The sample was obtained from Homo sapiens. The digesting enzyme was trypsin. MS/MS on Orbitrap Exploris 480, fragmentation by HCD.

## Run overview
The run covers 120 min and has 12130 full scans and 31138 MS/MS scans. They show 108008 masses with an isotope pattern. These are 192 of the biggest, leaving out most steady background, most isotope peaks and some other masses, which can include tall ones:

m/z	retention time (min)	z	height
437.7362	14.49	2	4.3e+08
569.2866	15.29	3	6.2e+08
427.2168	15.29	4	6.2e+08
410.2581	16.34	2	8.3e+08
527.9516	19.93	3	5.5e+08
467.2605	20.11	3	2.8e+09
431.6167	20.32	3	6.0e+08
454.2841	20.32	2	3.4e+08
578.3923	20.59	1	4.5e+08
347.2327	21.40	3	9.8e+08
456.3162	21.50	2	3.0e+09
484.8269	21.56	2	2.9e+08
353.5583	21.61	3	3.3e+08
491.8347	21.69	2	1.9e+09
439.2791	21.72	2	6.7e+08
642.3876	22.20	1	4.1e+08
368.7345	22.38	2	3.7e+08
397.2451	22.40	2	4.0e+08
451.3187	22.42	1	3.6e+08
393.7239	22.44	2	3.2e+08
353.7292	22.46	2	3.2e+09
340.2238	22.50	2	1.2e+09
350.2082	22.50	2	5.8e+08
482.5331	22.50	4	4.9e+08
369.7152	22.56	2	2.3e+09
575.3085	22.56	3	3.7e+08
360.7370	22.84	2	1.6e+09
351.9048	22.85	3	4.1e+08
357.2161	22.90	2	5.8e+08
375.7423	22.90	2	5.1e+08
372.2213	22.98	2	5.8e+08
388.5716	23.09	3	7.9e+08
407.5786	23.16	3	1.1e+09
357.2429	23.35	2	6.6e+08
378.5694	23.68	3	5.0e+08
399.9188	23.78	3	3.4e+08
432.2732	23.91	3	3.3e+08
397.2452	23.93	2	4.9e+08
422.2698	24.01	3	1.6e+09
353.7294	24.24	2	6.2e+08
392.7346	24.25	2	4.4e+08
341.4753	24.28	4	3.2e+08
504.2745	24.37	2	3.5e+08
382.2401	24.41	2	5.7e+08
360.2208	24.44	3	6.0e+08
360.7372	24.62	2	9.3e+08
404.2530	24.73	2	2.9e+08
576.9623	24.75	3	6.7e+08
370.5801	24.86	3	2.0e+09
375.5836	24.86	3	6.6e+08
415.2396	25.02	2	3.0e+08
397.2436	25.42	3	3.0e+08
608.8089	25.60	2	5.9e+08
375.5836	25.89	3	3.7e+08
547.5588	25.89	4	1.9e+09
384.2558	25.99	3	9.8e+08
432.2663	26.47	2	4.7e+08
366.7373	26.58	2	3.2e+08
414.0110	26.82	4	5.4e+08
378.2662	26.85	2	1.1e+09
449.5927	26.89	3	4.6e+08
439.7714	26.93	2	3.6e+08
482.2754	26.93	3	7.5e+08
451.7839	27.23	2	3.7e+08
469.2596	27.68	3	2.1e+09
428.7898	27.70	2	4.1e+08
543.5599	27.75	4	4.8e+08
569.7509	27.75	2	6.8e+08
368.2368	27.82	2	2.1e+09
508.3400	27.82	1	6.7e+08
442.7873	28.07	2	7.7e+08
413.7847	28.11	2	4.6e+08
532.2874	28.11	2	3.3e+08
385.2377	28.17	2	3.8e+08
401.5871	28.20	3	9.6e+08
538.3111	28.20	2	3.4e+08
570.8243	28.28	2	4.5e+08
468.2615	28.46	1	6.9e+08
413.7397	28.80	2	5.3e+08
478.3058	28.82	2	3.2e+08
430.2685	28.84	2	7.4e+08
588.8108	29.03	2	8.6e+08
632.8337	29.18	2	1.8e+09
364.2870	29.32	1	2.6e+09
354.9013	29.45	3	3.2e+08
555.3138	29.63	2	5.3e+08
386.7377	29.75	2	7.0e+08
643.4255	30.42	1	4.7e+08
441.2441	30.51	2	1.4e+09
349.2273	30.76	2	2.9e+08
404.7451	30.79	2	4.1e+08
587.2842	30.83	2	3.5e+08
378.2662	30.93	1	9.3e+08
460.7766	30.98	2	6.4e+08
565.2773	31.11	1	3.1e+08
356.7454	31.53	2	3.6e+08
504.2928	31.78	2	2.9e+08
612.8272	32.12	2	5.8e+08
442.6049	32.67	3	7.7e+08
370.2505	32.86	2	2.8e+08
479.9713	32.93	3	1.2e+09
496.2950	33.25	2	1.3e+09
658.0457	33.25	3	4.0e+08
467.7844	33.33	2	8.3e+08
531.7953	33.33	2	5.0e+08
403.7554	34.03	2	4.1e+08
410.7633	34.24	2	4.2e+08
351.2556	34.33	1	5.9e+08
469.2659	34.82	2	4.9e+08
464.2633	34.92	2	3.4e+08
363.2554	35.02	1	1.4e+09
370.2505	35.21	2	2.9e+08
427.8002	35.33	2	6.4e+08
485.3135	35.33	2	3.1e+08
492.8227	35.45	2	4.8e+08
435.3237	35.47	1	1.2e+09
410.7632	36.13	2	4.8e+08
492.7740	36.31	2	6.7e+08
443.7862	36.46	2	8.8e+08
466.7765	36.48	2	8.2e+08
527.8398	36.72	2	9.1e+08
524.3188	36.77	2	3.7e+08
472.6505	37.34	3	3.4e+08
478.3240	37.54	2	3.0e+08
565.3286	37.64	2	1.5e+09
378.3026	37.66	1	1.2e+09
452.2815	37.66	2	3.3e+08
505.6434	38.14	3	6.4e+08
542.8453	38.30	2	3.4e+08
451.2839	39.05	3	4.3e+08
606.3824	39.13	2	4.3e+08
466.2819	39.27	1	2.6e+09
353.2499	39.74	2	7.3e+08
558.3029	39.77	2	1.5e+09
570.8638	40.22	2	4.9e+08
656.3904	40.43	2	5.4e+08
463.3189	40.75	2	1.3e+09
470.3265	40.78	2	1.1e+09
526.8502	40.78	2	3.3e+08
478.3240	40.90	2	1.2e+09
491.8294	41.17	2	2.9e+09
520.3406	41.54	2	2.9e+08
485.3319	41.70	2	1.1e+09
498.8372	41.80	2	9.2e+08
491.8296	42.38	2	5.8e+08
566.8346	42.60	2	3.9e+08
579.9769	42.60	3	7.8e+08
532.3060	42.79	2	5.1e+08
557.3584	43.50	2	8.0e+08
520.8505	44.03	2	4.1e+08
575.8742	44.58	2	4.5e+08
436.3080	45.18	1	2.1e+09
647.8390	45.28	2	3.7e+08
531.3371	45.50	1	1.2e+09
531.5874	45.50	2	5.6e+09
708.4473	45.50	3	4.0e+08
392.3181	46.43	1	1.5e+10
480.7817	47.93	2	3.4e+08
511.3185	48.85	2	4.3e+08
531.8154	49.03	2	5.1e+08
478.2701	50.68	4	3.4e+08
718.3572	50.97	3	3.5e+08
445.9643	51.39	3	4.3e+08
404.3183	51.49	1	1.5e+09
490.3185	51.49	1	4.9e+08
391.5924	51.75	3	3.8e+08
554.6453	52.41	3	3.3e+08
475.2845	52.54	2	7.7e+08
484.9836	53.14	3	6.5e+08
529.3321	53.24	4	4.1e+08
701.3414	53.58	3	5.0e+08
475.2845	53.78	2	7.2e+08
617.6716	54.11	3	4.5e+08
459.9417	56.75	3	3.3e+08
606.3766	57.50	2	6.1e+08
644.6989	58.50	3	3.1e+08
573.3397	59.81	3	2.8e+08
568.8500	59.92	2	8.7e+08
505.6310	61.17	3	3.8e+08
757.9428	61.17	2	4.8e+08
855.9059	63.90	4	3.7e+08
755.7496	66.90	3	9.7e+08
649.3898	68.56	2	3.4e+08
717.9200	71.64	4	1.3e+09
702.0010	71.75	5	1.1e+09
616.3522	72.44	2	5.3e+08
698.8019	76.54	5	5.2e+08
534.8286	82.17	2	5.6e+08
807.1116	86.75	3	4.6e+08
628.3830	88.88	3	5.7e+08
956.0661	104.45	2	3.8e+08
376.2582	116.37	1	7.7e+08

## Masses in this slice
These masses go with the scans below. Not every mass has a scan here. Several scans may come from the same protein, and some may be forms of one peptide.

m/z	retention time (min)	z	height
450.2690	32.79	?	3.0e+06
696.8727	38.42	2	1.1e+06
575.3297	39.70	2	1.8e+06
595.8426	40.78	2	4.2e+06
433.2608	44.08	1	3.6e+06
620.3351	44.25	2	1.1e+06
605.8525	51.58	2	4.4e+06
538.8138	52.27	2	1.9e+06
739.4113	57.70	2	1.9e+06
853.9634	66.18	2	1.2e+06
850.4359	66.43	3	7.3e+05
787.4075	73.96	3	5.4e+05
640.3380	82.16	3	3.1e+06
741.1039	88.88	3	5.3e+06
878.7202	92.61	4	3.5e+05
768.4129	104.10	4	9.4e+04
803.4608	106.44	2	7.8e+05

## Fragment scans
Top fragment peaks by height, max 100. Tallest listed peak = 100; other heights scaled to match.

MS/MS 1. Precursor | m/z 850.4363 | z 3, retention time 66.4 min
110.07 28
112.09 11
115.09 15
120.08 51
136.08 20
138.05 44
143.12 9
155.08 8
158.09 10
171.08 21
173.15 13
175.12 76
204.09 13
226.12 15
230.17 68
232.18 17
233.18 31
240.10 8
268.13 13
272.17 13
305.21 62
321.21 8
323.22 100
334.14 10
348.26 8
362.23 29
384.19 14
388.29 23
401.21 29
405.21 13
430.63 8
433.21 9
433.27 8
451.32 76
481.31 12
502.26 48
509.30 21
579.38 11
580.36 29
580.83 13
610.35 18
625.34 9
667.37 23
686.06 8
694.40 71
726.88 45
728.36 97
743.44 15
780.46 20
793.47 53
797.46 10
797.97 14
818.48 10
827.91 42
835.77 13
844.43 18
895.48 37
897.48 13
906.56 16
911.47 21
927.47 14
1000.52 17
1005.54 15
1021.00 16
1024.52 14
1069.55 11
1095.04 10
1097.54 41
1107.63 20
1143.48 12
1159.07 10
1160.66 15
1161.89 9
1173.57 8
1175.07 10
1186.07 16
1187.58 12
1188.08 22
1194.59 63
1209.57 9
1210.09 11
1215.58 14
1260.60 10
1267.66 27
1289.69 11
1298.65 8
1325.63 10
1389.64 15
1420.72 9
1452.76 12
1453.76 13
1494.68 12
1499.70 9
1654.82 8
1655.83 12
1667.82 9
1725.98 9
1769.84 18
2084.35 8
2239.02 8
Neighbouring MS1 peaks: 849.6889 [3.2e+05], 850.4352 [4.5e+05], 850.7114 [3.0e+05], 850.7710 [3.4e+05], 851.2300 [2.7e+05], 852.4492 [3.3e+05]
Likeliest peptide: [TMTpro]-GFTGIDSDYEK[TMTpro]PETPER
Conf.: 99%
Source protein: Bifunctional 3'-phosphoadenosine 5'-phosphosulfate synthase 2 (PAPSS2, O95340)
Fragment assignments: {"175.12": "y1 +R", "401.21": "y3 +PE", "502.26": "y4 +T", "728.36": "y6 +PE", "1160.66": "y7 +K[TMTpro]", "580.83": "y7++", "1289.69": "y8 +E", "1452.76": "y9 +Y", "726.88": "y9++", "1654.82": "y11 +SD", "827.91": "y11++", "1769.84": "y12 +D", "1021.00": "y15++ +TGI", "362.23": "b1 +[TMTpro]-G", "509.30": "b2 +F", "610.35": "b3 +T", "667.37": "b4 +G", "780.46": "b5 +I", "895.48": "b6 +D", "1097.54": "b8 +SD", "1260.60": "b9 +Y", "1389.64": "b10 +E", "911.47": "b11++ +K[TMTpro]", "1024.52": "b13++ +PE", "158.09": "y1-NH3", "384.19": "y3-NH3", "481.31": "a2", "1069.55": "a8", "844.43": "precursor-H2O+++", "112.09": "imm R-NH3", "120.08": "imm F", "136.08": "imm Y", "305.21": "tag ion", "1453.76": "y9 isotope", "1655.83": "y11 isotope"}

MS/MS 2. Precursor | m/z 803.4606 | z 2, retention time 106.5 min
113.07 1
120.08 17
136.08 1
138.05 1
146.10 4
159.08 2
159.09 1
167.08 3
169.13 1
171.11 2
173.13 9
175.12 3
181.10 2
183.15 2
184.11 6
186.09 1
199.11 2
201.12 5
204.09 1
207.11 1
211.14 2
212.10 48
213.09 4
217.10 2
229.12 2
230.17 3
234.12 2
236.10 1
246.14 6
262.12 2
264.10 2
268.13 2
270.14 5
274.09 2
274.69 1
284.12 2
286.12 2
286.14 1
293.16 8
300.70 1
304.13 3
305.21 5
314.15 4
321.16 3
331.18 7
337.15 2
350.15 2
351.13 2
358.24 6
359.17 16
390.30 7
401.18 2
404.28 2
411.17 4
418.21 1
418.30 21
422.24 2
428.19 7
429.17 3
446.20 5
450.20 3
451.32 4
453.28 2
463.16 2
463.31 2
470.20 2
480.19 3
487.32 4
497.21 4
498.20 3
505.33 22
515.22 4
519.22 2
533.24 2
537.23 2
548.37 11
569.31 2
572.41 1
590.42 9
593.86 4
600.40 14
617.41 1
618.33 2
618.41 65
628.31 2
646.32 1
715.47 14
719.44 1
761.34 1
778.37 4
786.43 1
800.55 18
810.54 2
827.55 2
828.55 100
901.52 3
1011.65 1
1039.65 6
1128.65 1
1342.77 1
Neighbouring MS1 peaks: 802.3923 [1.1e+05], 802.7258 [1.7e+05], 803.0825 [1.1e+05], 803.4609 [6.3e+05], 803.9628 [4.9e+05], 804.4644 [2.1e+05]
Likeliest peptide: [TMTpro]-ISLPLPNFSSLN
Conf.: 99%
Source protein: Vimentin (VIM, P08670)
Fragment assignments: {"246.14": "y2 +LN", "778.37": "y7", "418.30": "b1 +[TMTpro]-I", "505.33": "b2 +S", "618.41": "b3 +L", "715.47": "b4 +P", "828.55": "b5 +L", "1039.65": "b7 +PN", "229.12": "y2-NH3", "761.34": "y7-NH3", "487.32": "b2-H2O", "600.40": "b3-H2O", "810.54": "b5-H2O", "1342.77": "b10-H2O", "390.30": "a1", "590.42": "a3", "800.55": "a5", "1011.65": "a7", "173.13": "int(SL-CO)", "183.15": "int(LP-CO)", "184.11": "int(PN-CO)", "201.12": "int(SL)", "211.14": "int(LP)", "212.10": "int(PN)", "234.12": "int(NF-CO)", "262.12": "int(NF)", "359.17": "int(PNF)", "422.24": "int(PLPN)", "446.20": "int(PNFS)", "533.24": "int(PNFSS)", "569.31": "int(PLPNF)", "646.32": "int(PNFSSL)", "120.08": "imm F", "305.21": "tag ion"}

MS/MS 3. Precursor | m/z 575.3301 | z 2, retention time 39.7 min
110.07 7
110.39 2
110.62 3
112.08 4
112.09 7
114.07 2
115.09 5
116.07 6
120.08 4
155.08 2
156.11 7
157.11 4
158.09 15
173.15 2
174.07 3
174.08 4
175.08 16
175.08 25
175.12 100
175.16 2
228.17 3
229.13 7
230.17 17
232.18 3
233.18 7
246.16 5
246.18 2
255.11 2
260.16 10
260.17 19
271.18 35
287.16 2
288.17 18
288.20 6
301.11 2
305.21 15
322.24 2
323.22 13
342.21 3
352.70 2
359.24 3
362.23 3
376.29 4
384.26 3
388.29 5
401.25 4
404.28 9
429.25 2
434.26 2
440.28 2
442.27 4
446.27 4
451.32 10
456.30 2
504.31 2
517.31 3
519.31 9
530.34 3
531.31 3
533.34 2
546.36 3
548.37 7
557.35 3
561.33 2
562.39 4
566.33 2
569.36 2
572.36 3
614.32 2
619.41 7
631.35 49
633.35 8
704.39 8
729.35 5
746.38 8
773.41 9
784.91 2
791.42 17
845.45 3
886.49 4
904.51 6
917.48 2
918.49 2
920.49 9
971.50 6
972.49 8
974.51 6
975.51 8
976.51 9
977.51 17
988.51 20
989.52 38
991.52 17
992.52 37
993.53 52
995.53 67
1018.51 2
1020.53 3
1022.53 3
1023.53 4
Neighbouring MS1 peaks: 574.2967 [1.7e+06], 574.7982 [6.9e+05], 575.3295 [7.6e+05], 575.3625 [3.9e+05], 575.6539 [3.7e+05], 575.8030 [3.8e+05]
Likeliest peptide: [TMTpro]-VDNASLAR
Conf.: 99%
Source protein: Vimentin (VIM, P08670)
Fragment assignments: {"175.12": "y1 +R", "246.16": "y2 +A", "359.24": "y3 +L", "446.27": "y4 +S", "517.31": "y5 +A", "631.35": "y6 +N", "746.38": "y7 +D", "404.28": "b1 +[TMTpro]-V", "519.31": "b2 +D", "633.35": "b3 +N", "704.39": "b4 +A", "791.42": "b5 +S", "904.51": "b6 +L", "157.11": "y1-H2O", "158.09": "y1-NH3", "229.13": "y2-NH3", "342.21": "y3-NH3", "429.25": "y4-NH3", "614.32": "y6-NH3", "729.35": "y7-NH3", "773.41": "b5-H2O", "886.49": "b6-H2O", "376.29": "a1", "566.33": "precursor-H2O++", "301.11": "int(DNA)", "112.09": "imm R-NH3", "305.21": "tag ion"}

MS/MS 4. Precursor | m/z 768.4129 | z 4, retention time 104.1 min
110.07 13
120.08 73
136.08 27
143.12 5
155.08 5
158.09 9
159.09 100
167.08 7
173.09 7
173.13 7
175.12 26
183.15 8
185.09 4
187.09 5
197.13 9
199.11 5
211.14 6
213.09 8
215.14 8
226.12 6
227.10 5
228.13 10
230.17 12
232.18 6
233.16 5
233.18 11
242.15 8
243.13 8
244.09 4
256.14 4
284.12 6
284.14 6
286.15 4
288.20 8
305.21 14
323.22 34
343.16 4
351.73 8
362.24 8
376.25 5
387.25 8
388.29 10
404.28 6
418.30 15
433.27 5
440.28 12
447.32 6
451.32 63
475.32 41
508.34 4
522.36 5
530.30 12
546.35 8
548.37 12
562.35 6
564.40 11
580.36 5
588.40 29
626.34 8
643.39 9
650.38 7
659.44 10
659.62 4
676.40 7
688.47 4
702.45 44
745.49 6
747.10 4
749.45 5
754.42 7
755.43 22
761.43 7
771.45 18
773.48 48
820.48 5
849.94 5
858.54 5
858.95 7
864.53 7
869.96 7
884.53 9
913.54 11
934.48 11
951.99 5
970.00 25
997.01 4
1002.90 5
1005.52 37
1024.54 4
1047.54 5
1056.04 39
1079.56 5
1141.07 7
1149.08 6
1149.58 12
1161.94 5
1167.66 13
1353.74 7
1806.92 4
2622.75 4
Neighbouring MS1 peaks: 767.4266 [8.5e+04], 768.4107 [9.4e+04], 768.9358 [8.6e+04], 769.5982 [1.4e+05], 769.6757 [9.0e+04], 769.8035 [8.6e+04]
Likeliest peptide: [TMTpro]-GLINAWTAAENDRWPWIQINLQR as its M+1 isotope
Conf.: 99%
Source protein: EGF-like repeat and discoidin I-like domain-containing protein 3 (EDIL3, O43854)
Fragment assignments: {"175.12": "y1 +R", "530.30": "y4 +NLQ", "643.39": "y5 +I", "771.45": "y6 +Q", "884.53": "y7 +I", "1167.66": "y9 +PW", "1353.74": "y10 +W", "755.43": "y11++ +R", "869.96": "y13++ +ND", "934.48": "y14++ +E", "970.00": "y15++ +A", "1005.52": "y16++ +A", "1056.04": "y17++ +T", "1149.08": "y18++ +W", "362.24": "b1 +[TMTpro]-G", "475.32": "b2 +L", "588.40": "b3 +I", "702.45": "b4 +N", "773.48": "b5 +A", "858.95": "b13++", "951.99": "b14++ +W", "158.09": "y1-NH3", "286.15": "y2-NH3", "754.42": "y6-NH3", "997.01": "y16-NH3++", "1047.54": "y17-NH3++", "849.94": "b13-H2O++", "447.32": "a2", "745.49": "a5", "155.08": "int(TA-H2O)", "173.09": "int(TA)", "228.13": "int(IN)", "242.15": "int(IQ)", "244.09": "int(EN)", "256.14": "int(WP-CO)", "284.14": "int(WP)", "159.09": "imm W", "305.21": "tag ion", "1149.58": "y18++ isotope"}

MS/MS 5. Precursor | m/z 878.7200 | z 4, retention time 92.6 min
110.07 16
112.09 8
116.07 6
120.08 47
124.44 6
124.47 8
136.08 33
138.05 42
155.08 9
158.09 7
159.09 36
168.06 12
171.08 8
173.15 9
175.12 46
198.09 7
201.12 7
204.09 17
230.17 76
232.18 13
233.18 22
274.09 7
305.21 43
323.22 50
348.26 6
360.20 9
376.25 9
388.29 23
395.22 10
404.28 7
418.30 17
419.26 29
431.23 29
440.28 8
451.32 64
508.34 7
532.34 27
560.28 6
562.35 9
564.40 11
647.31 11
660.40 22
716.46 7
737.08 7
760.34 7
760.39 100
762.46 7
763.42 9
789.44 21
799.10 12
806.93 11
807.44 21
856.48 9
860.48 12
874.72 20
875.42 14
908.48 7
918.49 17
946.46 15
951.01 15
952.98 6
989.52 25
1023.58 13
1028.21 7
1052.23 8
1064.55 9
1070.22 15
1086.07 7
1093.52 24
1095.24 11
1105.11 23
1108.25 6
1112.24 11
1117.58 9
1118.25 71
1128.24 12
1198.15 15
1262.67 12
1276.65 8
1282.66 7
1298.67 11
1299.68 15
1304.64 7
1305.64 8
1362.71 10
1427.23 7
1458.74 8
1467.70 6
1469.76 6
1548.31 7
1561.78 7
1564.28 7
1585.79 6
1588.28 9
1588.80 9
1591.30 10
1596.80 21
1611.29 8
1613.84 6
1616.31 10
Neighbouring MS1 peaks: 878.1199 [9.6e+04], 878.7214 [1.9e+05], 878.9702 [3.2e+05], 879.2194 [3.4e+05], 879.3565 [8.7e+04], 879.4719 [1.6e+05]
Likeliest peptide: [TMTpro]-NLQEAEEWYK[TMTpro]SK[TMTpro]FADLSEAANR
Conf.: 99%
Source protein: Vimentin (VIM, P08670)
Fragment assignments: {"175.12": "y1 +R", "360.20": "y3 +AN", "431.23": "y4 +A", "560.28": "y5 +E", "647.31": "y6 +S", "760.39": "y7 +L", "875.42": "y8 +D", "946.46": "y9 +A", "1093.52": "y10 +F", "763.42": "y11++ +K[TMTpro]", "806.93": "y12++ +S", "908.48": "y18+++", "419.26": "b1 +[TMTpro]-N", "532.34": "b2 +L", "660.40": "b3 +Q", "789.44": "b4 +E", "860.48": "b5 +A", "989.52": "b6 +E", "1304.64": "b8 +EW", "1467.70": "b9 +Y", "158.09": "y1-NH3", "1276.65": "a8", "112.09": "imm R-NH3", "120.08": "imm F", "136.08": "imm Y", "159.09": "imm W", "305.21": "tag ion", "1305.64": "b8 isotope"}

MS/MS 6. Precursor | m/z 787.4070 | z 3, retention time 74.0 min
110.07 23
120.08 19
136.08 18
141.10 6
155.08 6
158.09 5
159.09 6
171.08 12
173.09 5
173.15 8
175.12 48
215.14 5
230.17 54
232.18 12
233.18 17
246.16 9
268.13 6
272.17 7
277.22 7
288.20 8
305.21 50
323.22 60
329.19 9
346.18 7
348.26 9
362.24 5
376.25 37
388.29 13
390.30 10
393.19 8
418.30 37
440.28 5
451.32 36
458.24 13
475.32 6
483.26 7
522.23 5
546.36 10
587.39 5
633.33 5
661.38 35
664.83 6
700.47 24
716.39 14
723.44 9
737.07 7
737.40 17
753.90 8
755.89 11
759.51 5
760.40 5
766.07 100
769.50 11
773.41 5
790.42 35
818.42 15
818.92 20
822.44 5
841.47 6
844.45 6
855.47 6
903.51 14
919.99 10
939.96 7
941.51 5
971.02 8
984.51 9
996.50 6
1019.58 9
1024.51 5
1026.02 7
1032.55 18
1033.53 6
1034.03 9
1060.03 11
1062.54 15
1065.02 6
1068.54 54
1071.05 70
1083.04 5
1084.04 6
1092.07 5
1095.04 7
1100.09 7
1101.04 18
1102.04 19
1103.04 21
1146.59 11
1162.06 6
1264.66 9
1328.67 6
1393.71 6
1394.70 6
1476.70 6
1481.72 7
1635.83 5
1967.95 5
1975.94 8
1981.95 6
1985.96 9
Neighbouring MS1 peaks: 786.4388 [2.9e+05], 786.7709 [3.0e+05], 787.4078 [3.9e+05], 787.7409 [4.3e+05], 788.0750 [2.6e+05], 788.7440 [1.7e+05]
Likeliest peptide: [TMTpro]-LQDEIQ[Deamidated]NMK[TMTpro]EEM[Oxidation]AR
Conf.: 99%
Source protein: Vimentin (VIM, P08670)
Fragment assignments: {"175.12": "y1 +R", "246.16": "y2 +A", "393.19": "y3 +M[Oxidation]", "522.23": "y4 +E", "664.83": "y8++", "418.30": "b1 +[TMTpro]-L", "546.36": "b2 +Q", "661.38": "b3 +D", "790.42": "b4 +E", "903.51": "b5 +I", "1032.55": "b6 +Q[Deamidated]", "1146.59": "b7 +N", "855.47": "b9++ +MK[TMTpro]", "919.99": "b10++ +E", "984.51": "b11++ +E", "158.09": "y1-NH3", "329.19": "y3-CH4SO", "458.24": "y4-CH4SO", "1019.58": "y6-CH4SO", "1264.66": "y8-CH4SO", "1393.71": "y9-CH4SO", "1635.83": "y11-CH4SO", "390.30": "a1", "766.07": "precursor-CH4SO+++", "822.44": "int(MK[TMTpro]EE)", "305.21": "tag ion", "1394.70": "y9-CH4SO isotope"}

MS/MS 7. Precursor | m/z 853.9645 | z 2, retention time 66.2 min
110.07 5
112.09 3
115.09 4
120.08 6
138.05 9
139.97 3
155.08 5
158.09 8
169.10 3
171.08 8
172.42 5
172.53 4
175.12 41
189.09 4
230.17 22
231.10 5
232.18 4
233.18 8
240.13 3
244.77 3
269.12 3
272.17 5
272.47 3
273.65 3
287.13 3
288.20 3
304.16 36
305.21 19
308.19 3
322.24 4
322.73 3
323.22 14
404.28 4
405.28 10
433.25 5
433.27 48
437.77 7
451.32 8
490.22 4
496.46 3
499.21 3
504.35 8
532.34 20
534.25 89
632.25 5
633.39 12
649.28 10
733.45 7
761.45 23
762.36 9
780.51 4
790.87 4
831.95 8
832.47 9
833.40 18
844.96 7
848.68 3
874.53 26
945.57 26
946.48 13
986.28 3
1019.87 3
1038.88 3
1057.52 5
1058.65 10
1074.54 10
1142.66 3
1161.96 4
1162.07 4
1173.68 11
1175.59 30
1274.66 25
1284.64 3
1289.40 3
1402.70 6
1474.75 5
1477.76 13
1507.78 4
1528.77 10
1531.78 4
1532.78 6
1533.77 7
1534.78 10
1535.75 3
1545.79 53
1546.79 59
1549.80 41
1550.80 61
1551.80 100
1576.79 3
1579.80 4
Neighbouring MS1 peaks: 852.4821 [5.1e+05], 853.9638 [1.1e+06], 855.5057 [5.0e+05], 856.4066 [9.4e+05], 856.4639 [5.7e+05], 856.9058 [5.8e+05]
Likeliest peptide: [TMTpro]-QVTQLAIDTEER
Conf.: 99%
Source protein: Eukaryotic translation initiation factor 4 gamma 1 (EIF4G1, Q04637)
Fragment assignments: {"175.12": "y1 +R", "304.16": "y2 +E", "534.25": "y4 +TE", "649.28": "y5 +D", "762.36": "y6 +I", "833.40": "y7 +A", "946.48": "y8 +L", "1074.54": "y9 +Q", "1175.59": "y10 +T", "1274.66": "y11 +V", "433.27": "b1 +[TMTpro]-Q", "532.34": "b2 +V", "633.39": "b3 +T", "761.45": "b4 +Q", "874.53": "b5 +L", "945.57": "b6 +A", "1058.65": "b7 +I", "1173.68": "b8 +D", "158.09": "y1-NH3", "287.13": "y2-NH3", "632.25": "y5-NH3", "1057.52": "y9-NH3", "405.28": "a1", "504.35": "a2", "733.45": "a4", "844.96": "precursor-H2O++", "231.10": "int(TE)", "112.09": "imm R-NH3", "305.21": "tag ion"}

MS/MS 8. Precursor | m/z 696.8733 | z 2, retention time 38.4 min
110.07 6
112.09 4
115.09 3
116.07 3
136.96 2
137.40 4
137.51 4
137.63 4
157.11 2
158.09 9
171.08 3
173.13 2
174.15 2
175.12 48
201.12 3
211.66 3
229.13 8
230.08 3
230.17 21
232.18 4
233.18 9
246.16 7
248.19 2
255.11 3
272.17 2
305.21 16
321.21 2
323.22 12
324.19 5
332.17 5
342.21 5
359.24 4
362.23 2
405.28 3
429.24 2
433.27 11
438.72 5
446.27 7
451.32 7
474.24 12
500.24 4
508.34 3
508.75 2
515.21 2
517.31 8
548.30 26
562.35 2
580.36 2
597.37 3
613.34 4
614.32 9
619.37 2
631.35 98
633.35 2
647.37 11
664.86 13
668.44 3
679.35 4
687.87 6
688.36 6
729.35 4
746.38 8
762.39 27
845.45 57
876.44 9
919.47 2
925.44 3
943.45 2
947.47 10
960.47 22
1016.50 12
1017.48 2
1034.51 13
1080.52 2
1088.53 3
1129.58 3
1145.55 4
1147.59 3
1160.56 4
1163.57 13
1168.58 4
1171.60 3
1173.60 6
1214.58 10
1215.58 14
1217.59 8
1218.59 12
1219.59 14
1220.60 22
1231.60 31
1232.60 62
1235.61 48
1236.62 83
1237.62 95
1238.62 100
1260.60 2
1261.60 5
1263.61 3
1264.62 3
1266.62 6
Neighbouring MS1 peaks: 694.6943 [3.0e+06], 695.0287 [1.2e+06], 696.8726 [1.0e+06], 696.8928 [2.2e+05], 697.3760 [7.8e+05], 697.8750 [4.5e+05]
Compared with scan 3, the neutral mass is about 243.09 Da heavier. The peaks in common include that scan's y1, y2, y3, y4, y5, y6 and y7. Moved by the same mass: that scan's b1 to 647.37 (b3 here), b2 to 762.39 (b4 here), b3 to 876.44 (b5 here), b4 to 947.47 (b6 here), b5 to 1034.51 (b7 here).
Likeliest peptide: [TMTpro]-QDVDNASLAR
Conf.: 99%
Source protein: Vimentin (VIM, P08670)
Fragment assignments: {"175.12": "y1 +R", "246.16": "y2 +A", "359.24": "y3 +L", "446.27": "y4 +S", "517.31": "y5 +A", "631.35": "y6 +N", "746.38": "y7 +D", "845.45": "y8 +V", "960.47": "y9 +D", "433.27": "b1 +[TMTpro]-Q", "548.30": "b2 +D", "647.37": "b3 +V", "762.39": "b4 +D", "876.44": "b5 +N", "947.47": "b6 +A", "1034.51": "b7 +S", "1147.59": "b8 +L", "157.11": "y1-H2O", "158.09": "y1-NH3", "229.13": "y2-NH3", "342.21": "y3-NH3", "429.24": "y4-NH3", "613.34": "y6-H2O", "614.32": "y6-NH3", "729.35": "y7-NH3", "943.45": "y9-NH3", "1016.50": "b7-H2O", "1017.48": "b7-NH3", "1129.58": "b8-H2O", "405.28": "a1", "619.37": "a3", "919.47": "a6", "687.87": "precursor-H2O++", "688.36": "precursor-NH3++", "112.09": "imm R-NH3", "305.21": "tag ion"}

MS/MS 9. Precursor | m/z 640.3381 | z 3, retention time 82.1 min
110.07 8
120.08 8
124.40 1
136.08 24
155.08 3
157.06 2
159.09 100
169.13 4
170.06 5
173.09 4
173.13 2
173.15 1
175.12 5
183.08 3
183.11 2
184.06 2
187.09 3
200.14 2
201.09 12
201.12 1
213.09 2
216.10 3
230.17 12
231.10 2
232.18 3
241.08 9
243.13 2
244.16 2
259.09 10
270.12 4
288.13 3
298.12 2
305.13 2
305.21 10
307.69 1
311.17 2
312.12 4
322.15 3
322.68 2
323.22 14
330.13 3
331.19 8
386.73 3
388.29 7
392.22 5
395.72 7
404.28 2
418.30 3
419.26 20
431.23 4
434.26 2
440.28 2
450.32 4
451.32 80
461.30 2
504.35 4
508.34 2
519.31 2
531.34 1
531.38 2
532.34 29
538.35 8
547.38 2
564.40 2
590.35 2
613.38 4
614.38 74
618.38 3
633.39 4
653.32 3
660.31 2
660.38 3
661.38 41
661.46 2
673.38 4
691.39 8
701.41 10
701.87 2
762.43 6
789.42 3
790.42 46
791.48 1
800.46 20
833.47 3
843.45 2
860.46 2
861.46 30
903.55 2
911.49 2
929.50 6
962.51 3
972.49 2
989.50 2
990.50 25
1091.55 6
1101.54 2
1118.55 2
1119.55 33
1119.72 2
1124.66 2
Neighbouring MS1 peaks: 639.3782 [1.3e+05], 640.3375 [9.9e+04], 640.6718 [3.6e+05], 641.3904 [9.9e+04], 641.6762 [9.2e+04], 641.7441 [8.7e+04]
Likeliest peptide: [TMTpro]-NLQ[Deamidated]EAEEWYK[TMTpro]
Conf.: 99%
Source protein: Vimentin (VIM, P08670) (or a close relative)
Fragment assignments: {"451.32": "y1 +K[TMTpro]", "614.38": "y2 +Y", "307.69": "y2++", "800.46": "y3 +W", "929.50": "y4 +E", "419.26": "b1 +[TMTpro]-N", "532.34": "b2 +L", "661.38": "b3 +Q[Deamidated]", "790.42": "b4 +E", "861.46": "b5 +A", "990.50": "b6 +E", "1119.55": "b7 +E", "392.22": "y3-NH3++", "911.49": "y4-H2O", "843.45": "b5-H2O", "972.49": "b6-H2O", "1101.54": "b7-H2O", "504.35": "a2", "633.39": "a3", "762.43": "a4", "833.47": "a5", "962.51": "a6", "1091.55": "a7", "173.09": "int(EA-CO)", "183.08": "int(EA-H2O)", "201.09": "int(EA)", "231.10": "int(Q[Deamidated]E-CO)", "241.08": "int(Q[Deamidated]E-H2O)", "243.13": "int(LQ[Deamidated])", "259.09": "int(Q[Deamidated]E)", "312.12": "int(Q[Deamidated]EA-H2O)", "330.13": "int(Q[Deamidated]EA)", "136.08": "imm Y", "159.09": "imm W", "305.21": "tag ion"}

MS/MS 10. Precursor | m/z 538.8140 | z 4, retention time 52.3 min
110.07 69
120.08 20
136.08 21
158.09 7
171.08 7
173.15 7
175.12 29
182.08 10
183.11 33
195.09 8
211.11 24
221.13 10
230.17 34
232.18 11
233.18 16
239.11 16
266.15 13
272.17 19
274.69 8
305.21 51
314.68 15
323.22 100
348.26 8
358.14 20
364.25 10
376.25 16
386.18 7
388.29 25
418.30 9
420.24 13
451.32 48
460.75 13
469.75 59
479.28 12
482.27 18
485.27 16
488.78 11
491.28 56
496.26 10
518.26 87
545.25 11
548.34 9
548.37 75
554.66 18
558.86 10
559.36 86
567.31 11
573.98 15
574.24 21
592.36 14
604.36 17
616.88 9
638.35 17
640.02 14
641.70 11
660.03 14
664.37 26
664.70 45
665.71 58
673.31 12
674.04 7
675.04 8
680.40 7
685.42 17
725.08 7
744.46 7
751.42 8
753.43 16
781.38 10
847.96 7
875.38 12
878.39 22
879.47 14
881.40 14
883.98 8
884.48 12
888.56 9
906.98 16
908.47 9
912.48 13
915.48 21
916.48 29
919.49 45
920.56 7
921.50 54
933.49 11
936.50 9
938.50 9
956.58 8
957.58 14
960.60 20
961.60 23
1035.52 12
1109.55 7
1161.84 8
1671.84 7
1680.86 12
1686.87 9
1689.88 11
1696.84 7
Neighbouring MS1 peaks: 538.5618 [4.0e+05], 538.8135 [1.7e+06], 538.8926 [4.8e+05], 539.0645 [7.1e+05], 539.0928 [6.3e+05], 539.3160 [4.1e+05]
Likeliest peptide: [TMTpro]-ADLC[Carbamidomethyl]RDK[TMTpro]FSK[TMTpro]
Conf.: 90%
Source protein: Microfibrillar-associated protein 2 (MFAP2, P55001)
Fragment assignments: {"451.32": "y1 +K[TMTpro]", "685.42": "y3 +FS", "559.36": "y4++ +K[TMTpro]", "616.88": "y5++ +D", "554.66": "y8+++ +LC[Carbamidomethyl]R", "376.25": "b1 +[TMTpro]-A", "491.28": "b2 +D", "604.36": "b3 +L", "460.75": "b5++ +C[Carbamidomethyl]R", "1035.52": "b6 +D", "518.26": "b6++", "348.26": "a1", "545.25": "int(DLC[Carbamidomethyl]R)", "120.08": "imm F", "305.21": "tag ion"}

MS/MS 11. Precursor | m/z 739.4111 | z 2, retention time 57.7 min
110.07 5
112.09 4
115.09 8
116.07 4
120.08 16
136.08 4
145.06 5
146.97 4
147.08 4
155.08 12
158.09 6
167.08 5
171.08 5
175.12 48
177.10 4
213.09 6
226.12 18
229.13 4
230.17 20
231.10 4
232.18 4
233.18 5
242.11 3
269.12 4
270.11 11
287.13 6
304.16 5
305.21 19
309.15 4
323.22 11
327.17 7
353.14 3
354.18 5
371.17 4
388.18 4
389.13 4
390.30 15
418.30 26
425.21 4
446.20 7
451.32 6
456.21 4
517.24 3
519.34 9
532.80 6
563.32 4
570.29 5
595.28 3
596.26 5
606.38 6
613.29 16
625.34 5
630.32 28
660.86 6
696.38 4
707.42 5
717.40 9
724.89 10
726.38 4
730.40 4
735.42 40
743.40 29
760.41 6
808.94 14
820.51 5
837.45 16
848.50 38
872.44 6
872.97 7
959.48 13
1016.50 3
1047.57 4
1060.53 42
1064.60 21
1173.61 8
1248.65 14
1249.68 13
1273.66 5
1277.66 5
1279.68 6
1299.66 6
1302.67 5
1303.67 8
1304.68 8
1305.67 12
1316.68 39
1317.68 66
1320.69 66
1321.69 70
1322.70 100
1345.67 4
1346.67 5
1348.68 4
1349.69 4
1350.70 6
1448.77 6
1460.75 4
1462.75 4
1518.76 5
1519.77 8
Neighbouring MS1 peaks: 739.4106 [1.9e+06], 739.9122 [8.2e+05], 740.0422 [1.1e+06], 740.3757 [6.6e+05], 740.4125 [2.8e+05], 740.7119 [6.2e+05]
Likeliest peptide: [TMTpro]-ITSEIPQTER
Conf.: 99%
Source protein: SAP domain-containing ribonucleoprotein (SARNP, P82979)
Fragment assignments: {"175.12": "y1 +R", "304.16": "y2 +E", "630.32": "y5 +PQT", "743.40": "y6 +I", "872.44": "y7 +E", "959.48": "y8 +S", "1060.53": "y9 +T", "418.30": "b1 +[TMTpro]-I", "519.34": "b2 +T", "606.38": "b3 +S", "735.42": "b4 +E", "848.50": "b5 +I", "158.09": "y1-NH3", "287.13": "y2-NH3", "388.18": "y3-NH3", "613.29": "y5-NH3", "726.38": "y6-NH3", "717.40": "b4-H2O", "390.30": "a1", "707.42": "a4", "820.51": "a5", "730.40": "precursor-H2O++", "309.15": "int(PQT-H2O)", "327.17": "int(PQT)", "456.21": "int(PQTE)", "112.09": "imm R-NH3", "305.21": "tag ion"}

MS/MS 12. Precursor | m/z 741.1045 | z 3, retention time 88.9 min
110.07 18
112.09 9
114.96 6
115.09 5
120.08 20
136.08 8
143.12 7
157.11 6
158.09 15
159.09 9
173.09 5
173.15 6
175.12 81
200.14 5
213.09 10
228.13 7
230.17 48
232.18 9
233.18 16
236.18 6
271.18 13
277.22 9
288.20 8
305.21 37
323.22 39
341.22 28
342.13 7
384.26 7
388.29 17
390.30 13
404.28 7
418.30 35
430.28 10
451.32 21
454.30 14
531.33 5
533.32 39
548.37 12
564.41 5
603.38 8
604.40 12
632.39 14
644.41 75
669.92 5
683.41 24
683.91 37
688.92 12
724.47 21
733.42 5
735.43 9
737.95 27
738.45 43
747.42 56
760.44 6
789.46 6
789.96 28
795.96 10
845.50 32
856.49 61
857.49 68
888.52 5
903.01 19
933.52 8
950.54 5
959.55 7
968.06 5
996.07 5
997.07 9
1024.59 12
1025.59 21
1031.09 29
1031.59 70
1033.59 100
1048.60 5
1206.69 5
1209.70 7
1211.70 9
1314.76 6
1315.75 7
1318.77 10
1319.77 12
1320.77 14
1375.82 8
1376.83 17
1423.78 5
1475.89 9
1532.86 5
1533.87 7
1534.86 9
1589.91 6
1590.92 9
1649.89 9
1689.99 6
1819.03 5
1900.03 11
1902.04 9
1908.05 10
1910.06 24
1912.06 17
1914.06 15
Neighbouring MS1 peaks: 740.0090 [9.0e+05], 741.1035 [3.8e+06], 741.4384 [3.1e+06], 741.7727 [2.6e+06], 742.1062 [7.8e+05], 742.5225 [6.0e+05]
Likeliest peptide: [TMTpro]-IDVDVSK[TMTpro]PDLTAALR
Conf.: 99%
Source protein: Vimentin (VIM, P08670)
Fragment assignments: {"175.12": "y1 +R", "288.20": "y2 +L", "430.28": "y4 +AA", "531.33": "y5 +T", "644.41": "y6 +L", "856.49": "y8 +PD", "1375.82": "y10 +SK[TMTpro]", "737.95": "y11++ +V", "1589.91": "y12 +D", "418.30": "b1 +[TMTpro]-I", "533.32": "b2 +D", "632.39": "b3 +V", "747.42": "b4 +D", "933.52": "b6 +VS", "683.41": "b7++ +K[TMTpro]", "789.46": "b9++ +PD", "157.11": "y1-H2O", "158.09": "y1-NH3", "271.18": "y2-NH3", "390.30": "a1", "604.40": "a3", "735.43": "precursor-NH3+++", "112.09": "imm R-NH3", "305.21": "tag ion", "683.91": "b7++ isotope", "738.45": "y11++ isotope", "1590.92": "y12 isotope"}

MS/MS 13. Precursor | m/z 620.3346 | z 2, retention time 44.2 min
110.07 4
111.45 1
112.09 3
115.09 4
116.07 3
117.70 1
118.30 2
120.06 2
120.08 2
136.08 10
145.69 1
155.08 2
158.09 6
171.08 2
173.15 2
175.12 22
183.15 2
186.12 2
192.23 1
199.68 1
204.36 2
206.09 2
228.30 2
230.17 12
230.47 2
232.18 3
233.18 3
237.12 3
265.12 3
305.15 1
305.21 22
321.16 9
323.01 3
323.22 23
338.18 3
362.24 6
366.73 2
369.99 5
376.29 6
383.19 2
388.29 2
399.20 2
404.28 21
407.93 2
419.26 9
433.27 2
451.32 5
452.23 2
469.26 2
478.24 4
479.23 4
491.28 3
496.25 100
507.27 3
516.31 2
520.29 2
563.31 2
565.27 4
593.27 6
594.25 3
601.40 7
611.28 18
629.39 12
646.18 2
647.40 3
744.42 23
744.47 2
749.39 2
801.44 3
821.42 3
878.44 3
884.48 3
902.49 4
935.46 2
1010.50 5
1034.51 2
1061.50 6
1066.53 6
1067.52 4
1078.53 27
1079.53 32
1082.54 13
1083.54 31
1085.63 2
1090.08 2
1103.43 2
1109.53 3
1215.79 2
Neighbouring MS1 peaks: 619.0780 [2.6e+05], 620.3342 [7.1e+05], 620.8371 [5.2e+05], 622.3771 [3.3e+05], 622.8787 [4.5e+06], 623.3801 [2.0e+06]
Likeliest peptide: [TMTpro]-GGPLDGTYR
Conf.: 99%
Source protein: Carbonic anhydrase 2 (CA2, P00918)
Fragment assignments: {"175.12": "y1 +R", "338.18": "y2 +Y", "496.25": "y4 +GT", "611.28": "y5 +D", "821.42": "y7 +PL", "878.44": "y8 +G", "362.24": "b1 +[TMTpro]-G", "419.26": "b2 +G", "516.31": "b3 +P", "629.39": "b4 +L", "744.42": "b5 +D", "801.44": "b6 +G", "902.49": "b7 +T", "158.09": "y1-NH3", "321.16": "y2-NH3", "478.24": "y4-H2O", "479.23": "y4-NH3", "593.27": "y5-H2O", "594.25": "y5-NH3", "884.48": "b7-H2O", "601.40": "a4", "155.08": "int(GP)", "237.12": "int(TY-CO)", "265.12": "int(TY)", "383.19": "int(GPLD)", "112.09": "imm R-NH3", "136.08": "imm Y", "305.21": "tag ion"}

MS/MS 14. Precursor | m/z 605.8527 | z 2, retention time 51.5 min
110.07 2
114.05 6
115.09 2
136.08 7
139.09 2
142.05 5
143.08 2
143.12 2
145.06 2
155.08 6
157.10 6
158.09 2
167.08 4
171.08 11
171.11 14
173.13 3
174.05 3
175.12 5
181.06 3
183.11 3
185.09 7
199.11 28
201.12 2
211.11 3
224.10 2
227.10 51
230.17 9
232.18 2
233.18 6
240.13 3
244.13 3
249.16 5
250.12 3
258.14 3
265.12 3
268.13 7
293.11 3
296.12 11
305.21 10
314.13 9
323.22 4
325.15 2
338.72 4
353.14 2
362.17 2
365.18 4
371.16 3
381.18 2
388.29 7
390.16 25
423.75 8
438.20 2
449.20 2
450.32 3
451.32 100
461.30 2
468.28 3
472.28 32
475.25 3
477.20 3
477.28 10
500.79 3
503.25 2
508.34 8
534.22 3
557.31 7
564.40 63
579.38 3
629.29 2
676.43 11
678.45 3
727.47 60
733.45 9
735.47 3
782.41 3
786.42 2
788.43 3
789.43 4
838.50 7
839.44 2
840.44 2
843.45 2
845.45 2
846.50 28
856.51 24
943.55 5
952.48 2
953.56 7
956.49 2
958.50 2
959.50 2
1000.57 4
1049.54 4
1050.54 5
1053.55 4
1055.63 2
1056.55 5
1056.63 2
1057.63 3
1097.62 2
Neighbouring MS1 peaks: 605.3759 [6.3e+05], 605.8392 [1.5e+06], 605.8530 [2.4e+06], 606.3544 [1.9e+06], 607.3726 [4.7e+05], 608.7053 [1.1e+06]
Likeliest peptide: IGSPEYIK[TMTpro]
Conf.: 99%
Source protein: EGF-like repeat and discoidin I-like domain-containing protein 3 (EDIL3, O43854)
Fragment assignments: {"451.32": "y1 +K[TMTpro]", "564.40": "y2 +I", "727.47": "y3 +Y", "856.51": "y4 +E", "953.56": "y5 +P", "477.28": "y5++", "1097.62": "y7 +GS", "171.11": "b2 +IG", "258.14": "b3 +S", "838.50": "y4-H2O", "468.28": "y5-H2O++", "240.13": "b3-H2O", "629.29": "b6-H2O", "143.12": "a2", "296.12": "int(SPE-H2O)", "314.13": "int(SPE)", "371.16": "int(GSPE)", "390.16": "int(PEY)", "477.20": "int(SPEY)", "503.25": "int(PEYI)", "136.08": "imm Y", "305.21": "tag ion"}

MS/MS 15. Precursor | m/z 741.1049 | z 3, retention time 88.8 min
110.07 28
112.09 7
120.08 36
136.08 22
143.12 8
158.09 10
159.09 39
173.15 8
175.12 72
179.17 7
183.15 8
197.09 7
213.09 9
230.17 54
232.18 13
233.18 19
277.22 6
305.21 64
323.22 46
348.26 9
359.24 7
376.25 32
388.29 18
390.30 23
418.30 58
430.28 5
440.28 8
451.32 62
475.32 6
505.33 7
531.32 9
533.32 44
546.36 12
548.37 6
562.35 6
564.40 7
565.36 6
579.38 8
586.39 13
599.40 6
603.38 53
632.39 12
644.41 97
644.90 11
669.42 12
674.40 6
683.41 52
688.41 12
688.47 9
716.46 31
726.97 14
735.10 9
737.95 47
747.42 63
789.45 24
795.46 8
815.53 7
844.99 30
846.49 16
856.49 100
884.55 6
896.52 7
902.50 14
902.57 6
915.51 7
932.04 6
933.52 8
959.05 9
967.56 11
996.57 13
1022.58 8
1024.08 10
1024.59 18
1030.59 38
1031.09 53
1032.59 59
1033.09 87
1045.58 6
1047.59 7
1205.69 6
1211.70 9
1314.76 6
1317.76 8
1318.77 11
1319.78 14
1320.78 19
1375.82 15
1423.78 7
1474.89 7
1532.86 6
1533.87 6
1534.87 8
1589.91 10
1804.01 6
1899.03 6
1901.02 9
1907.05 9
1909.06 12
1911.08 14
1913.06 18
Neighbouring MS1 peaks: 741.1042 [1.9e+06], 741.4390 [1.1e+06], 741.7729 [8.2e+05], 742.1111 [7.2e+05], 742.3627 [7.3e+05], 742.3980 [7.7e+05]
Same precursor as scan 12 and at about the same time. Shared peaks include that scan's y1, y4, y5, y6, y8, y10, y11++ and y12.
Likeliest peptide: [TMTpro]-IDVDVSK[TMTpro]PDLTAALR
Conf.: 99%
Source protein: Vimentin (VIM, P08670)
Fragment assignments: {"175.12": "y1 +R", "359.24": "y3 +AL", "430.28": "y4 +A", "531.32": "y5 +T", "644.41": "y6 +L", "856.49": "y8 +PD", "644.90": "y9++ +K[TMTpro]", "1375.82": "y10 +S", "688.41": "y10++", "1474.89": "y11 +V", "737.95": "y11++", "1589.91": "y12 +D", "795.46": "y12++", "844.99": "y13++ +V", "1804.01": "y14 +D", "418.30": "b1 +[TMTpro]-I", "533.32": "b2 +D", "632.39": "b3 +V", "747.42": "b4 +D", "846.49": "b5 +V", "933.52": "b6 +S", "683.41": "b7++ +K[TMTpro]", "789.45": "b9++ +PD", "896.52": "b11++ +LT", "932.04": "b12++ +A", "967.56": "b13++ +A", "158.09": "y1-NH3", "915.51": "b6-H2O", "674.40": "b7-H2O++", "390.30": "a1", "505.33": "a2", "735.10": "precursor-H2O+++", "213.09": "int(PD)", "716.46": "int(VSK[TMTpro]P)", "112.09": "imm R-NH3", "305.21": "tag ion"}

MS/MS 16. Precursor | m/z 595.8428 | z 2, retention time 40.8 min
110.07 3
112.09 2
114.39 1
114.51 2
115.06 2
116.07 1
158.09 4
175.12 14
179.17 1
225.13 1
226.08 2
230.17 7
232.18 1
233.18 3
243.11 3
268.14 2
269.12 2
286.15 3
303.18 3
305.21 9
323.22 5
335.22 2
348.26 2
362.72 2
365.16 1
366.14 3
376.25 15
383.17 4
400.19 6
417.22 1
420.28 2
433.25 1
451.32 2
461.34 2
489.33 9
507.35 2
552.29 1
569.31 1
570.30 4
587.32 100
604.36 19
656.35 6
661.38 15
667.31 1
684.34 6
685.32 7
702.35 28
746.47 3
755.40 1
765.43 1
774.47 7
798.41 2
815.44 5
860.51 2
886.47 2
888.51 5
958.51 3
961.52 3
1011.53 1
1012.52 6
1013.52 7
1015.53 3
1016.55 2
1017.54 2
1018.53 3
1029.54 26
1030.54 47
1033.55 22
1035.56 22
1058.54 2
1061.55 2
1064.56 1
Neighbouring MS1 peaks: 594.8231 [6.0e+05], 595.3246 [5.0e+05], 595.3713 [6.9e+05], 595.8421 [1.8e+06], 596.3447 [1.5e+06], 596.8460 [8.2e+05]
Likeliest peptide: [TMTpro]-AIDGINQR
Conf.: 99%
Source protein: Cathelicidin antimicrobial peptide (CAMP, P49913)
Fragment assignments: {"175.12": "y1 +R", "303.18": "y2 +Q", "417.22": "y3 +N", "587.32": "y5 +GI", "702.35": "y6 +D", "815.44": "y7 +I", "376.25": "b1 +[TMTpro]-A", "489.33": "b2 +I", "604.36": "b3 +D", "661.38": "b4 +G", "774.47": "b5 +I", "888.51": "b6 +N", "158.09": "y1-NH3", "286.15": "y2-NH3", "400.19": "y3-NH3", "570.30": "y5-NH3", "684.34": "y6-H2O", "685.32": "y6-NH3", "798.41": "y7-NH3", "348.26": "a1", "461.34": "a2", "746.47": "a5", "860.51": "a6", "243.11": "int(NQ)", "112.09": "imm R-NH3", "305.21": "tag ion"}

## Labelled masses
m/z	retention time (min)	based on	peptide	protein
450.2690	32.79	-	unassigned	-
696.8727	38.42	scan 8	[TMTpro]-QDVDNASLAR	VIM
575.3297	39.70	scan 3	[TMTpro]-VDNASLAR	VIM
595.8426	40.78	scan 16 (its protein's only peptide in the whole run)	[TMTpro]-AIDGINQR	CAMP (rests on one peptide)
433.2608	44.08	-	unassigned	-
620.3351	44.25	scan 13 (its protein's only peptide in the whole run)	[TMTpro]-GGPLDGTYR	CA2 (rests on one peptide)
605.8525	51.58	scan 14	IGSPEYIK[TMTpro]	EDIL3
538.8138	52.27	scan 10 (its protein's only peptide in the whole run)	[TMTpro]-ADLC[Carbamidomethyl]RDK[TMTpro]FSK[TMTpro]	MFAP2 (rests on one peptide)
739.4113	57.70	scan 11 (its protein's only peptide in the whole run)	[TMTpro]-ITSEIPQTER	SARNP (rests on one peptide)
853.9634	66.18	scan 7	[TMTpro]-QVTQLAIDTEER	EIF4G1
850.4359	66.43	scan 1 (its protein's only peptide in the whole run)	[TMTpro]-GFTGIDSDYEK[TMTpro]PETPER	PAPSS2 (rests on one peptide)
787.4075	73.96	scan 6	[TMTpro]-LQDEIQ[Deamidated]NMK[TMTpro]EEM[Oxidation]AR	VIM
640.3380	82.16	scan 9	[TMTpro]-NLQ[Deamidated]EAEEWYK[TMTpro]	VIM (or a close relative)
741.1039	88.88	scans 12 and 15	[TMTpro]-IDVDVSK[TMTpro]PDLTAALR	VIM
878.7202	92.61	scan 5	[TMTpro]-NLQEAEEWYK[TMTpro]SK[TMTpro]FADLSEAANR	VIM
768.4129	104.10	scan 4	[TMTpro]-GLINAWTAAENDRWPWIQINLQR as its M+1 isotope	EDIL3
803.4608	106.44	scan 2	[TMTpro]-ISLPLPNFSSLN	VIM

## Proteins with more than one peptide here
- Scans 2, 3, 5, 6, 8, 9, 12 and 15: 7 peptides of Vimentin (VIM, P08670). These scans cover residues 208-217, 256-270, 283-304, 365-378 and 411-422 of its 466 residues. 1 of the peptides could also come from a close relative.
- Scans 4 and 14: 2 peptides of EGF-like repeat and discoidin I-like domain-containing protein 3 (EDIL3, O43854). These scans cover residues 200-222 and 237-244 of its 480 residues.